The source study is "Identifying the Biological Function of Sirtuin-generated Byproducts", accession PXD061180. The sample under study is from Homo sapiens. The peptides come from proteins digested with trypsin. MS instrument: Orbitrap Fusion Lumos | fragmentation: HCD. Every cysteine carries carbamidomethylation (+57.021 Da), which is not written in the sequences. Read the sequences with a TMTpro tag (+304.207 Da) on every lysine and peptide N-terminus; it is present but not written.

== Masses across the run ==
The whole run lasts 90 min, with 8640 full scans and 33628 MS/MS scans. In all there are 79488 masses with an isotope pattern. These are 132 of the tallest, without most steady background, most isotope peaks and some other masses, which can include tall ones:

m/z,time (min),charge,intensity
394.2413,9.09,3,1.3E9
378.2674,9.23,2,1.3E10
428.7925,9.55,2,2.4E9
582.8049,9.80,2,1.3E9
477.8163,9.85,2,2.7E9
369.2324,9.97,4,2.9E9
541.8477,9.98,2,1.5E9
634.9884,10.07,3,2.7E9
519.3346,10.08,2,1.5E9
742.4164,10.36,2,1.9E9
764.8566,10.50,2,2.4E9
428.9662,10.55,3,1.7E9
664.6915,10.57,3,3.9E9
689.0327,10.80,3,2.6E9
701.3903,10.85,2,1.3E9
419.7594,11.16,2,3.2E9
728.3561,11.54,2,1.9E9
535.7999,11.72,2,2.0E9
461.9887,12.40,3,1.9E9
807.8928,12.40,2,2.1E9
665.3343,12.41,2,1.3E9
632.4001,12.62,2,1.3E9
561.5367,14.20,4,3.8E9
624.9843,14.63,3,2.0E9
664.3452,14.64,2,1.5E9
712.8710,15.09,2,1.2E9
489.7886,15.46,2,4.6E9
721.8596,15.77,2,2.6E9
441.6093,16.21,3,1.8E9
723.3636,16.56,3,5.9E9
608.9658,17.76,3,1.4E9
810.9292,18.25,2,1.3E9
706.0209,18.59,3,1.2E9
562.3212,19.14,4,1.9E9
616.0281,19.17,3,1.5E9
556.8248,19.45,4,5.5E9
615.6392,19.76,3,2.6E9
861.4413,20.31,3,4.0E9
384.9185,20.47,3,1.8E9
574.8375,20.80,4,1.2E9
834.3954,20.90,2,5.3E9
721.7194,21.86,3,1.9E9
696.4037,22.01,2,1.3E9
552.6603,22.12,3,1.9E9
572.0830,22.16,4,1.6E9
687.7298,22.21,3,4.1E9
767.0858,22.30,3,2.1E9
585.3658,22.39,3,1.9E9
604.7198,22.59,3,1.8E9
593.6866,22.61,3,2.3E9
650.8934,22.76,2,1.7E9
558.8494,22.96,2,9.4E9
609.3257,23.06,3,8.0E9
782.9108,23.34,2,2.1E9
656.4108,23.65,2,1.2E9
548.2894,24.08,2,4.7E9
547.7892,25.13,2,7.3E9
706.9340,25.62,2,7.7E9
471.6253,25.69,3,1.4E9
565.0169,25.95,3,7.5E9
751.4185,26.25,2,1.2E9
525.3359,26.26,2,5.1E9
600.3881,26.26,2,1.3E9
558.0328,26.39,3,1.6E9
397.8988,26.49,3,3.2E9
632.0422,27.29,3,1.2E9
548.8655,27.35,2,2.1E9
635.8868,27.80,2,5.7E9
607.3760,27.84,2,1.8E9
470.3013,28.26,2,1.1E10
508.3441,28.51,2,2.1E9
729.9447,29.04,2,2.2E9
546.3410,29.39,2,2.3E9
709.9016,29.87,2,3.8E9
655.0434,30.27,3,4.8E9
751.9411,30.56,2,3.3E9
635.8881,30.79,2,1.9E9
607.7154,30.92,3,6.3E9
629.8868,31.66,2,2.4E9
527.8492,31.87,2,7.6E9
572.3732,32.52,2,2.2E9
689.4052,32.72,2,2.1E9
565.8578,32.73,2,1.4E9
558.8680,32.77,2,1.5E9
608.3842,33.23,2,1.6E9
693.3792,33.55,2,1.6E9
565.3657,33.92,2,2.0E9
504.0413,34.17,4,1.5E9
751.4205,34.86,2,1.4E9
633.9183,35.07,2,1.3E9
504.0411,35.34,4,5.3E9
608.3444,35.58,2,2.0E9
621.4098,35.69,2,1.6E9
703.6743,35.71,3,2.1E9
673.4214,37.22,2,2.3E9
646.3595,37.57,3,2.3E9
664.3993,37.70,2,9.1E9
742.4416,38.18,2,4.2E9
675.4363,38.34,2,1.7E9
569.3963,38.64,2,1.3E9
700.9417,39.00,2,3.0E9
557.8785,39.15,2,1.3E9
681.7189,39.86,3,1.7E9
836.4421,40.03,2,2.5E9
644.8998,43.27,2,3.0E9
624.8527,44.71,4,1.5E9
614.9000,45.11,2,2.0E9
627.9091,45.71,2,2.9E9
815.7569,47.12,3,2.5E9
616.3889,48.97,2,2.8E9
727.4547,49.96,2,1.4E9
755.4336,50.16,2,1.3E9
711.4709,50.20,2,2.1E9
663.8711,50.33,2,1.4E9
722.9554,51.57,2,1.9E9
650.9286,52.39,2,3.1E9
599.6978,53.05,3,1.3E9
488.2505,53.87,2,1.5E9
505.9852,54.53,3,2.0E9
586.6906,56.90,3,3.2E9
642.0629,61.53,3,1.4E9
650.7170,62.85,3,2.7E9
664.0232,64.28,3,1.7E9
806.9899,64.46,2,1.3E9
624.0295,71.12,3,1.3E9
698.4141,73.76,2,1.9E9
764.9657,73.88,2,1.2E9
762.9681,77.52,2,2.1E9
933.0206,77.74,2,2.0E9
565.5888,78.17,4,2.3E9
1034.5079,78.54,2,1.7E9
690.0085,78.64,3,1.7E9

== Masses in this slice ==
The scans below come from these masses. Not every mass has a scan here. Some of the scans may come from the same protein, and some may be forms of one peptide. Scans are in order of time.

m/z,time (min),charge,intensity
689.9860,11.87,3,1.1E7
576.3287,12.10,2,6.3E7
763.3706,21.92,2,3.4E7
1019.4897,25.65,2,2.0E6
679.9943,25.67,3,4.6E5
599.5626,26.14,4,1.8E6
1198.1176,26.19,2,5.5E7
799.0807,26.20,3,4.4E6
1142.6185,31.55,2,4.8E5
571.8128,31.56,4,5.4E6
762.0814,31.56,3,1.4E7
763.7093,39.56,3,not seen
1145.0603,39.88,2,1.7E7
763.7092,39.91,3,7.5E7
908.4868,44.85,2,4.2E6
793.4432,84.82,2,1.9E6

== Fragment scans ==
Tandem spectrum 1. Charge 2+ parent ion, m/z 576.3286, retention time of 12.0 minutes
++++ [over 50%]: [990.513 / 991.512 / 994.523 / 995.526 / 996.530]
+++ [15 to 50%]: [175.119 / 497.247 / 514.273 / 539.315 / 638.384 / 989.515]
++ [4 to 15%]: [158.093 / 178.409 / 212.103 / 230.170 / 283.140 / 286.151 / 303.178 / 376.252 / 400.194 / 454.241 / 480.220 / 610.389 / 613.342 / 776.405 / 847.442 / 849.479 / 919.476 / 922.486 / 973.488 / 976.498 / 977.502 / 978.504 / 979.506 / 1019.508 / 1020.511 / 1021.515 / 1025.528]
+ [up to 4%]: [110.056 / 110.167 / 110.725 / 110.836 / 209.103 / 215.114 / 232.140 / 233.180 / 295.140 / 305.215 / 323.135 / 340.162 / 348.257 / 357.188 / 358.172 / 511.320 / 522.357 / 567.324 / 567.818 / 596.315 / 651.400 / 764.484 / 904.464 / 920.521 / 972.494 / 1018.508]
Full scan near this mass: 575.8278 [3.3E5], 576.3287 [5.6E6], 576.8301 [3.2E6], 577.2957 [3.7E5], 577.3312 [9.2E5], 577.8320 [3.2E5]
Best match: AYVPNAGR
Certainty: very strong
Protein: DNA repair nuclease/redox regulator APEX1 (APEX1, P27695)
Peak identities: 158.093 is y1-NH3, 175.119 is y1, 215.114 is y2-NH3, 232.140 is y2, 283.140 is PNA internal, 286.151 is y3-NH3, 303.178 is y3, 305.215 is tag ion, 340.162 is PNAG internal, 348.257 is a1, 376.252 is b1, 400.194 is y4-NH3, 497.247 is y5-NH3, 511.320 is a2, 514.273 is y5, 539.315 is b2, 567.324 is precursor-H2O^2+, 567.818 is precursor-NH3^2+, 596.315 is y6-NH3, 610.389 is a3, 613.342 is y6, 638.384 is b3, 776.405 is y7, 849.479 is b5, 920.521 is b6

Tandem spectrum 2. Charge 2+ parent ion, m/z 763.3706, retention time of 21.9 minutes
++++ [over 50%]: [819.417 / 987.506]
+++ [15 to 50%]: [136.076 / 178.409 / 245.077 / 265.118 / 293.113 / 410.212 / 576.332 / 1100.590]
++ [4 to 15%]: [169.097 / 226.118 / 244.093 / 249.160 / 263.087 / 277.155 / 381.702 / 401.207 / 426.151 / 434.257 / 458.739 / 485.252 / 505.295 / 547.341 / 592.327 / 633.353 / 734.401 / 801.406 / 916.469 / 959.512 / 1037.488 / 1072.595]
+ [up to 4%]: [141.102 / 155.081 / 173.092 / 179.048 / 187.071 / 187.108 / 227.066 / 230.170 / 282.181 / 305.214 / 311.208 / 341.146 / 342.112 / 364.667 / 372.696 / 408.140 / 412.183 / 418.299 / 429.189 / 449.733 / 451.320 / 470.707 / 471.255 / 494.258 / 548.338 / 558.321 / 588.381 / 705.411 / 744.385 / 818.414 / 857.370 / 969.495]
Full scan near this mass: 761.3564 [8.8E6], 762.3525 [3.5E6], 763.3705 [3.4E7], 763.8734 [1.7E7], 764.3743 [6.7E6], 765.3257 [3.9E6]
Best match: EAAGEGPALYED
Certainty: very strong
Protein: DNA repair nuclease/redox regulator APEX1 (APEX1, P27695)
Peak identities: 136.076 is Imm-Y, 141.102 is PA-CO internal, 155.081 is GP internal, 169.097 is PA internal, 187.071 is GE internal, 226.118 is GPA internal, 244.093 is GEG internal, 245.077 is y2-H2O, 249.160 is LY-CO internal, 263.087 is y2, 265.118 is YE-CO internal, 277.155 is LY internal, 282.181 is PAL internal, 293.113 is YE internal, 305.214 is tag ion, 341.146 is GEGP internal, 408.140 is y3-H2O, 426.151 is y3, 434.257 is b1, 505.295 is b2, 548.338 is a3, 558.321 is b3-H2O, 576.332 is b3, 633.353 is b4, 744.385 is b5-H2O, 801.406 is b6-H2O, 819.417 is b6, 916.469 is b7, 959.512 is a8, 969.495 is b8-H2O, 987.506 is b8, 1072.595 is a9, 1100.590 is b9

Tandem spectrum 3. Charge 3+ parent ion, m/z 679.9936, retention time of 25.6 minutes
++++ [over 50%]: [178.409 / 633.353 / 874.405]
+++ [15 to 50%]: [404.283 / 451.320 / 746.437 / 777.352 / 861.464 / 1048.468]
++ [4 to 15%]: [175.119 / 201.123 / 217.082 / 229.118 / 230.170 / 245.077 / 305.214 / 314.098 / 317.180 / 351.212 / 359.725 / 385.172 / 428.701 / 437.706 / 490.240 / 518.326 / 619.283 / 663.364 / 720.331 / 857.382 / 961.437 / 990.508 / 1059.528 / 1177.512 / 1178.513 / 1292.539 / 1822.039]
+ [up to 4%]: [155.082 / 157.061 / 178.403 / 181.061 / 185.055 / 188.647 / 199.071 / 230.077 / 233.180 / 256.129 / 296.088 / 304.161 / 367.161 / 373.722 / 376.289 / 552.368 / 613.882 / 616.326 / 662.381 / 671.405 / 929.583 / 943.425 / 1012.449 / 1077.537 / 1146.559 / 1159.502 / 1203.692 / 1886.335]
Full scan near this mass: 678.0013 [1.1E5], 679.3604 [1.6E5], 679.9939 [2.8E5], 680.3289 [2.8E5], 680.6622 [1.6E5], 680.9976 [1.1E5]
Best match: VNDIDESSPGTEWER
Certainty: very strong
Protein: Clathrin light chain A (CLTA, P09496)
Peak identities: 155.082 is PG internal, 175.119 is y1, 199.071 is ES-H2O internal, 201.123 is DI-CO internal, 217.082 is ES internal, 229.118 is DI internal, 230.077 is ND internal, 245.077 is DE internal, 256.129 is PGT internal, 304.161 is y2, 305.214 is tag ion, 376.289 is a1, 385.172 is PGTE internal, 404.283 is b1, 428.701 is y7-H2O^2+, 437.706 is y7^2+, 490.240 is y3, 518.326 is b2, 616.326 is b3-NH3, 619.283 is y4, 633.353 is b3, 720.331 is y5, 746.437 is b4, 777.352 is y6, 857.382 is y7-NH3, 861.464 is b5, 874.405 is y7, 943.425 is y8-H2O, 961.437 is y8, 990.508 is b6, 1048.468 is y9, 1059.528 is b7-H2O, 1077.537 is b7, 1146.559 is b8-H2O, 1159.502 is y10-H2O, 1177.512 is y10, 1178.513 is y10 isotope, 1292.539 is y11

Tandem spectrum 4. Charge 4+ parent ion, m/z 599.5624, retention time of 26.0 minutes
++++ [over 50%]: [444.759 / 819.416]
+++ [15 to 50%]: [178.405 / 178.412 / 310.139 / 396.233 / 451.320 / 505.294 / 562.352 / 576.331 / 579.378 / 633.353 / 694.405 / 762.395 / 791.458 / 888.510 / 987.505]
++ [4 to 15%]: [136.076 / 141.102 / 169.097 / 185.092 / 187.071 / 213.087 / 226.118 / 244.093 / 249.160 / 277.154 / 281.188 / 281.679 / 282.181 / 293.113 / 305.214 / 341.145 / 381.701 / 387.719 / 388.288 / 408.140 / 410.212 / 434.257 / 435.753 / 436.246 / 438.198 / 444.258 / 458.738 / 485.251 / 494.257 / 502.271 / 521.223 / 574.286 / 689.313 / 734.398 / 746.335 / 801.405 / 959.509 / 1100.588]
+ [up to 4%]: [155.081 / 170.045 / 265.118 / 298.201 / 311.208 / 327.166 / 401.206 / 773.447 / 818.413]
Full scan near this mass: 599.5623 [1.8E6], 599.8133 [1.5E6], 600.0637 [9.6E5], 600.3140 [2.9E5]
Against scan 2, this peptide measures about 869.49 Da heavier. Shared peaks include scan 2's b1, b2, b3, b4, b6, b8 and b9.
Best match: EAAGEGPALYEDPPDQK
Certainty: very strong
Protein: DNA repair nuclease/redox regulator APEX1 (APEX1, P27695)
Peak identities: 136.076 is Imm-Y, 141.102 is PA-CO internal, 155.081 is GP internal, 169.097 is PA internal, 185.092 is DP-CO internal, 187.071 is GE internal, 213.087 is DP internal, 226.118 is GPA internal, 244.093 is DQ internal, 249.160 is LY-CO internal, 265.118 is YE-CO internal, 277.154 is LY internal, 281.679 is y2-NH3^2+, 282.181 is PAL internal, 293.113 is YE internal, 305.214 is tag ion, 310.139 is DPP internal, 341.145 is PDQ internal, 387.719 is y4-NH3^2+, 396.233 is y4^2+, 408.140 is YED internal, 434.257 is b1, 435.753 is y5-H2O^2+, 436.246 is y5-NH3^2+, 438.198 is PPDQ internal, 444.759 is y5^2+, 451.320 is y1, 502.271 is y6^2+, 505.294 is b2, 521.223 is LYED internal, 562.352 is y2-NH3, 574.286 is PALYE internal, 576.331 is b3, 579.378 is y2, 633.353 is b4, 689.313 is PALYED internal, 694.405 is y3, 734.398 is a5, 762.395 is b5, 773.447 is y4-H2O, 791.458 is y4, 801.405 is b6-H2O, 819.416 is b6, 888.510 is y5, 959.509 is a8, 987.505 is b8, 1100.588 is b9

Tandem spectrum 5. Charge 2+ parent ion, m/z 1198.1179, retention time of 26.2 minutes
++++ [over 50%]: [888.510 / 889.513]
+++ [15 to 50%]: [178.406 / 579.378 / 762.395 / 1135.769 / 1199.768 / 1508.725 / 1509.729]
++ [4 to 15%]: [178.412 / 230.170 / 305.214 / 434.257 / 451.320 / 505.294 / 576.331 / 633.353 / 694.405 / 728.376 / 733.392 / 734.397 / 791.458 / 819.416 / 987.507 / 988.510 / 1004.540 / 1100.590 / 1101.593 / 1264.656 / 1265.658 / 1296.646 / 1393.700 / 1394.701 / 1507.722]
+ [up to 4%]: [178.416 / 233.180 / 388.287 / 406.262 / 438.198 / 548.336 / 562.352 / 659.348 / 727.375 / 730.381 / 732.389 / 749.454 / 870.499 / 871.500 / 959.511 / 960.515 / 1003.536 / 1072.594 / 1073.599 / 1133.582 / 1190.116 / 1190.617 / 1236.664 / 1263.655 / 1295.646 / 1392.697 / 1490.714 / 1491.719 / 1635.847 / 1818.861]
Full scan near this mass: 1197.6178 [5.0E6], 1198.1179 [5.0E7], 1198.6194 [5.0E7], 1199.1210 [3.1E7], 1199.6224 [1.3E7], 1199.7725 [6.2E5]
The same neutral mass as scan 4, at another charge and at about the same time. The peaks in common include that scan's b6, b8, b9, y1, y2, y3, y4 and y5.
Best match: EAAGEGPALYEDPPDQK
Certainty: very strong
Protein: DNA repair nuclease/redox regulator APEX1 (APEX1, P27695)
Peak identities: 305.214 is tag ion, 406.262 is a1, 434.257 is b1, 438.198 is PPDQ internal, 451.320 is y1, 505.294 is b2, 548.336 is a3, 562.352 is y2-NH3, 576.331 is b3, 579.378 is y2, 633.353 is b4, 694.405 is y3, 734.397 is a5, 762.395 is b5, 791.458 is y4, 819.416 is b6, 870.499 is y5-H2O, 888.510 is y5, 959.511 is a8, 987.507 is b8, 1003.536 is y6, 1072.594 is a9, 1100.590 is b9, 1263.655 is b10, 1264.656 is b10 isotope, 1265.658 is b10 2nd isotope, 1295.646 is y8, 1392.697 is b11, 1393.700 is b11 isotope, 1394.701 is b11 2nd isotope, 1507.722 is b12

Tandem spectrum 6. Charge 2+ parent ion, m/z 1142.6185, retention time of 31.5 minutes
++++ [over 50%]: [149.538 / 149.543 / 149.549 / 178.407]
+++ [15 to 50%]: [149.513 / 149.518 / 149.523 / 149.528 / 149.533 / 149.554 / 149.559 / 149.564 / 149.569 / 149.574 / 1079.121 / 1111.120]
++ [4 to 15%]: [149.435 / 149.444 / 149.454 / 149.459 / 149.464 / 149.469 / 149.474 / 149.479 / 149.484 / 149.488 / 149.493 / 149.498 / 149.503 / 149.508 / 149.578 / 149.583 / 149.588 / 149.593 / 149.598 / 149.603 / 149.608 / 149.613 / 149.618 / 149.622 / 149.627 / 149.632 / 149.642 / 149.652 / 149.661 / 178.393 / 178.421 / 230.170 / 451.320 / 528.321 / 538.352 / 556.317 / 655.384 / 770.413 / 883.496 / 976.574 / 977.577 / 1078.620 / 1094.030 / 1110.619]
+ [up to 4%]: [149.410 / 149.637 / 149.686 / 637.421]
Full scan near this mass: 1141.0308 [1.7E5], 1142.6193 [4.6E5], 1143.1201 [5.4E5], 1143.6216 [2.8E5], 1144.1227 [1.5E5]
Best match: GGHVDLTM[+15.9949]LGAM[+15.9949]QVSK
Certainty: strong
Protein: Succinyl-CoA:3-ketoacid coenzyme A transferase 1, mitochondrial (OXCT1, P55809)
Peak identities: 451.320 is y1, 528.321 is a3, 538.352 is y2, 556.317 is b3, 637.421 is y3, 655.384 is b4, 770.413 is b5, 883.496 is b6, 976.574 is y7-CH4SO, 977.577 is y7-CH4SO isotope, 1110.619 is precursor-CH4SO^2+

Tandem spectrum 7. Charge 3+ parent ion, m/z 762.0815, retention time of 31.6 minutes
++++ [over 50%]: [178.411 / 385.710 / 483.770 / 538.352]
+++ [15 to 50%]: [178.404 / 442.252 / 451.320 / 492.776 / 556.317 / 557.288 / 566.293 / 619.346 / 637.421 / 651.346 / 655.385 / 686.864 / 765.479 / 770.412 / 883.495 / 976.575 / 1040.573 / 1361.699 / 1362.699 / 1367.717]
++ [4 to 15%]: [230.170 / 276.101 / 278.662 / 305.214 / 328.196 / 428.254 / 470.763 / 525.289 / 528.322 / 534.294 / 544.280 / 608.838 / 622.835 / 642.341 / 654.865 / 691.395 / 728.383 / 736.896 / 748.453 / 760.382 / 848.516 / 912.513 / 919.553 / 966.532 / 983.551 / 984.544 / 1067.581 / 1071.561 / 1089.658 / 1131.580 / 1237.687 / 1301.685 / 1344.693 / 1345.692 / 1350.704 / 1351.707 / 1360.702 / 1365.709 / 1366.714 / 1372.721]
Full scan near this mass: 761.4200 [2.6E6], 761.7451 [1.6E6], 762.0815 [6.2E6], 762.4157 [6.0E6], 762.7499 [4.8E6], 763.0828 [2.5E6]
The same neutral mass as scan 6, at another charge and at about the same time. The peaks in common include that scan's b3, b4, b5, b6, y1, y2 and y3.
Best match: GGHVDLTM[+15.9949]LGAM[+15.9949]QVSK
Certainty: very strong
Protein: Succinyl-CoA:3-ketoacid coenzyme A transferase 1, mitochondrial (OXCT1, P55809)
Peak identities: 276.101 is M[+15.9949]Q internal, 278.662 is b3^2+, 305.214 is tag ion, 328.196 is b4^2+, 385.710 is b5^2+, 442.252 is b6^2+, 451.320 is y1, 483.770 is b7-H2O^2+, 492.776 is b7^2+, 528.322 is a3, 538.352 is y2, 556.317 is b3, 557.288 is b8-H2O^2+, 566.293 is b8^2+, 622.835 is b9^2+, 637.421 is y3, 642.341 is b10-H2O^2+, 651.346 is b10^2+, 655.385 is b4, 686.864 is b11^2+, 748.453 is y4-NH3, 760.382 is b12^2+, 765.479 is y4, 770.412 is b5, 848.516 is y5-CH4SO, 883.495 is b6, 912.513 is y5, 919.553 is y6-CH4SO, 966.532 is b7-H2O, 976.575 is y7-CH4SO, 983.551 is y6, 984.544 is b7, 1040.573 is y7, 1067.581 is b8-CH4SO, 1089.658 is y8-CH4SO, 1131.580 is b8, 1237.687 is b10-CH4SO, 1301.685 is b10, 1372.721 is b11

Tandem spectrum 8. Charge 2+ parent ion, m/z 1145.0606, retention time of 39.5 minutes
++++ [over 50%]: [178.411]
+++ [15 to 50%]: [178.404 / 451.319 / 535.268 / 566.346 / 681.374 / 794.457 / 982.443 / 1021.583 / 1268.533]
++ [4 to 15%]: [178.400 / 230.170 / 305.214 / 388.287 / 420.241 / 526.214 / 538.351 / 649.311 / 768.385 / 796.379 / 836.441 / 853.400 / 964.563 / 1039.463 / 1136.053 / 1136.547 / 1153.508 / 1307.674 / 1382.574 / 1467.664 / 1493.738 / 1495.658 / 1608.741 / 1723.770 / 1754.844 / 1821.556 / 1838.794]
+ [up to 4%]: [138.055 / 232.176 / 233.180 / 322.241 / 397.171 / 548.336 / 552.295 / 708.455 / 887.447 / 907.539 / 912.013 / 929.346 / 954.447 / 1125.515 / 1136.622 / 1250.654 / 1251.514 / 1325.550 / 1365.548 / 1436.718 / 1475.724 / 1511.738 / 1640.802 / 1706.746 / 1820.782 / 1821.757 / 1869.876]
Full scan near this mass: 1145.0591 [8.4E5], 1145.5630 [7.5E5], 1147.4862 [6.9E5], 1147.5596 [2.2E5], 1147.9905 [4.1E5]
Best match: DDNFGEGNDGGILDDK
Certainty: very strong
Protein: Double-strand-break repair protein rad21 homolog (RAD21, O60216)
Peak identities: 305.214 is tag ion, 420.241 is b1, 451.319 is y1, 535.268 is b2, 548.336 is y2-H2O, 566.346 is y2, 649.311 is b3, 681.374 is y3, 768.385 is a4, 794.457 is y4, 796.379 is b4, 853.400 is b5, 907.539 is y5, 954.447 is a6, 964.563 is y6, 982.443 is b6, 1021.583 is y7, 1039.463 is b7, 1125.515 is a8, 1136.053 is precursor-H2O^2+, 1136.547 is precursor-NH3^2+, 1153.508 is b8, 1250.654 is y9, 1251.514 is b9-NH3, 1268.533 is b9, 1307.674 is y10, 1325.550 is b10, 1365.548 is b11-NH3, 1382.574 is b11, 1436.718 is y11, 1467.664 is a12, 1475.724 is y12-H2O, 1493.738 is y12, 1495.658 is b12, 1608.741 is b13, 1640.802 is y13, 1706.746 is b14-NH3, 1723.770 is b14, 1754.844 is y14, 1820.782 is b15-H2O, 1821.757 is b15-NH3, 1838.794 is b15, 1869.876 is y15

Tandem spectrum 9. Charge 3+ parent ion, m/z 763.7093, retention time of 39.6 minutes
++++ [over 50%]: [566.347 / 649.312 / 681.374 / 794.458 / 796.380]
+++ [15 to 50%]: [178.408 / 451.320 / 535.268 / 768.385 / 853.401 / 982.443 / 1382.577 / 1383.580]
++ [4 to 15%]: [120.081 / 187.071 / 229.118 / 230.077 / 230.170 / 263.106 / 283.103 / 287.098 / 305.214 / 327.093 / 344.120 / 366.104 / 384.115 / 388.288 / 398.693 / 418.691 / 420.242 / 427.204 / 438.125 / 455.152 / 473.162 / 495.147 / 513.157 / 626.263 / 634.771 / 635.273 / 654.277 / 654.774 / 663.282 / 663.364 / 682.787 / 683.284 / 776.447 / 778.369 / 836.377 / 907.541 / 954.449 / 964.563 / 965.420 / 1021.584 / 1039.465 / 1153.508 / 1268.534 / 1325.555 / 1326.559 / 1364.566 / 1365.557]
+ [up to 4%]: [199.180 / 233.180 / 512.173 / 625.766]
Same neutral mass as scan 8, in a different charge state and at about the same time. Shared peaks include scan 8's b11, y1, y2, y3, y4, y5, y6 and y7.
Best match: DDNFGEGNDGGILDDK
Certainty: very strong
Protein: Double-strand-break repair protein rad21 homolog (RAD21, O60216)
Peak identities: 120.081 is Imm-F, 187.071 is GE internal, 229.118 is LD internal, 230.077 is DN internal, 287.098 is GND internal, 305.214 is tag ion, 344.120 is GNDG internal, 420.242 is b1, 451.320 is y1, 535.268 is b2, 566.347 is y2, 649.312 is b3, 663.364 is y3-H2O, 681.374 is y3, 768.385 is a4, 776.447 is y4-H2O, 778.369 is b4-H2O, 794.458 is y4, 796.380 is b4, 836.377 is b5-NH3, 853.401 is b5, 907.541 is y5, 954.449 is a6, 964.563 is y6, 965.420 is b6-NH3, 982.443 is b6, 1021.584 is y7, 1039.465 is b7, 1153.508 is b8, 1268.534 is b9, 1325.555 is b10, 1326.559 is b10 isotope, 1364.566 is b11-H2O, 1365.557 is b11-NH3, 1382.577 is b11, 1383.580 is b11 isotope

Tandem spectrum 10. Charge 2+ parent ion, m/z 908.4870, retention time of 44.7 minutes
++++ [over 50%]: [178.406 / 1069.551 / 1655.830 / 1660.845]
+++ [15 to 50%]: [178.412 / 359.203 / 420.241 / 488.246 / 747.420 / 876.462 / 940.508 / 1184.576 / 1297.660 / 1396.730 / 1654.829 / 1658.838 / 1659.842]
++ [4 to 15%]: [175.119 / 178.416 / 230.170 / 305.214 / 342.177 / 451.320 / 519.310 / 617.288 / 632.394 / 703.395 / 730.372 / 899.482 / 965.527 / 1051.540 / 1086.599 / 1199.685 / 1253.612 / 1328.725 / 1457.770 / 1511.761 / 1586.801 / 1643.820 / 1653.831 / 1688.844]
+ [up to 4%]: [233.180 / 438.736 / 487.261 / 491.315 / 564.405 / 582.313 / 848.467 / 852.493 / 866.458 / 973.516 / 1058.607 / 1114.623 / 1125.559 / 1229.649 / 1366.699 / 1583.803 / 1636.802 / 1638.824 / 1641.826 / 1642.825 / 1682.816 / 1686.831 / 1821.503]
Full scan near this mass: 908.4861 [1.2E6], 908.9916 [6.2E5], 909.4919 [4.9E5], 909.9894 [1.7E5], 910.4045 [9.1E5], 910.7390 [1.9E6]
Best match: DVIDEPIIEEPSR
Certainty: very strong
Protein: Double-strand-break repair protein rad21 homolog (RAD21, O60216)
Peak identities: 175.119 is y1, 305.214 is tag ion, 342.177 is y3-NH3, 359.203 is y3, 420.241 is b1, 488.246 is y4, 491.315 is a2, 519.310 is b2, 582.313 is PIIEE internal, 617.288 is y5, 632.394 is b3, 730.372 is y6, 747.420 is b4, 848.467 is a5, 876.462 is b5, 899.482 is precursor-H2O^2+, 940.508 is y8, 973.516 is b6, 1051.540 is y9-H2O, 1058.607 is a7, 1069.551 is y9, 1086.599 is b7, 1184.576 is y10, 1199.685 is b8, 1297.660 is y11, 1328.725 is b9, 1396.730 is y12, 1457.770 is b10

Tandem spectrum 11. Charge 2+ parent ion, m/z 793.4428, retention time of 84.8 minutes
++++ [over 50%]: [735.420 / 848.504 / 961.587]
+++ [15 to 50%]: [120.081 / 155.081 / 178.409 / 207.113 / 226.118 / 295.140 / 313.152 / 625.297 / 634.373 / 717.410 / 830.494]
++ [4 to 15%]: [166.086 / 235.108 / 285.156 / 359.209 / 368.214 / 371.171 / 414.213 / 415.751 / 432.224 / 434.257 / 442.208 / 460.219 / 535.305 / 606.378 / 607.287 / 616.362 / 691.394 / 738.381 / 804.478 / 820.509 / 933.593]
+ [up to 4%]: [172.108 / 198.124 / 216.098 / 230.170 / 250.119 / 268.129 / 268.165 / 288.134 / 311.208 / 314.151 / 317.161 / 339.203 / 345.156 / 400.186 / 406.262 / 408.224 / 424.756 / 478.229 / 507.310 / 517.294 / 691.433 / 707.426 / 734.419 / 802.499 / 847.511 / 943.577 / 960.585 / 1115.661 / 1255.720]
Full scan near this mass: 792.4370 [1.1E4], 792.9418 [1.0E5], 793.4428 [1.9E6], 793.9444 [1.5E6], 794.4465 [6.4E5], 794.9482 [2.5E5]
Best match: ETVTILPGASFF
Certainty: very strong
Protein: Succinyl-CoA:3-ketoacid coenzyme A transferase 1, mitochondrial (OXCT1, P55809)
Peak identities: 120.081 is Imm-F, 155.081 is PG internal, 166.086 is y1, 207.113 is SF-CO internal, 216.098 is GAS internal, 226.118 is PGA internal, 235.108 is SF internal, 268.165 is LPG internal, 313.152 is y2, 339.203 is LPGA internal, 400.186 is y3, 406.262 is a1, 434.257 is b1, 460.219 is PGASF internal, 507.310 is a2, 517.294 is b2-H2O, 535.305 is b2, 606.378 is a3, 607.287 is y6-H2O, 616.362 is b3-H2O, 625.297 is y6, 634.373 is b3, 707.426 is a4, 717.410 is b4-H2O, 735.420 is b4, 738.381 is y7, 820.509 is a5, 830.494 is b5-H2O, 848.504 is b5, 933.593 is a6, 943.577 is b6-H2O, 961.587 is b6, 1115.661 is b8, 1255.720 is b10-H2O

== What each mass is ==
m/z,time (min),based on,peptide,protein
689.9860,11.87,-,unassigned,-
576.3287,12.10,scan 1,AYVPNAGR,APEX1
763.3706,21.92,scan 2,EAAGEGPALYED,APEX1
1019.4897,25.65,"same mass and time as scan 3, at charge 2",VNDIDESSPGTEWER,CLTA
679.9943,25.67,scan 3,VNDIDESSPGTEWER,CLTA
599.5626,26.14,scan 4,EAAGEGPALYEDPPDQK,APEX1
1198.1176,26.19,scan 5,EAAGEGPALYEDPPDQK,APEX1
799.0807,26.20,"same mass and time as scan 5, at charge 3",EAAGEGPALYEDPPDQK,APEX1
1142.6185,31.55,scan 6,GGHVDLTM[+15.9949]LGAM[+15.9949]QVSK,OXCT1
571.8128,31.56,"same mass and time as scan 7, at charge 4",GGHVDLTM[+15.9949]LGAM[+15.9949]QVSK,OXCT1
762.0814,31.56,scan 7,GGHVDLTM[+15.9949]LGAM[+15.9949]QVSK,OXCT1
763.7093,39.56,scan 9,DDNFGEGNDGGILDDK,RAD21
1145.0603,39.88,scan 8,DDNFGEGNDGGILDDK,RAD21
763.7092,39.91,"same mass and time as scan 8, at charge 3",DDNFGEGNDGGILDDK,RAD21
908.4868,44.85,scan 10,DVIDEPIIEEPSR,RAD21
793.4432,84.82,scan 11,ETVTILPGASFF,OXCT1

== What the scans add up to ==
- Scans 1, 2, 4 and 5: 3 peptides of DNA repair nuclease/redox regulator APEX1 (APEX1, P27695). These scans cover residues 36-52 and 170-177 of its 318 residues.
- Scans 6, 7 and 11: 2 peptides of Succinyl-CoA:3-ketoacid coenzyme A transferase 1, mitochondrial (OXCT1, P55809). These scans cover residues 369-380 and 391-406 of its 520 residues.
- Scans 8, 9 and 10: 2 peptides of Double-strand-break repair protein rad21 homolog (RAD21, O60216). These scans cover residues 217-232 and 438-450 of its 631 residues.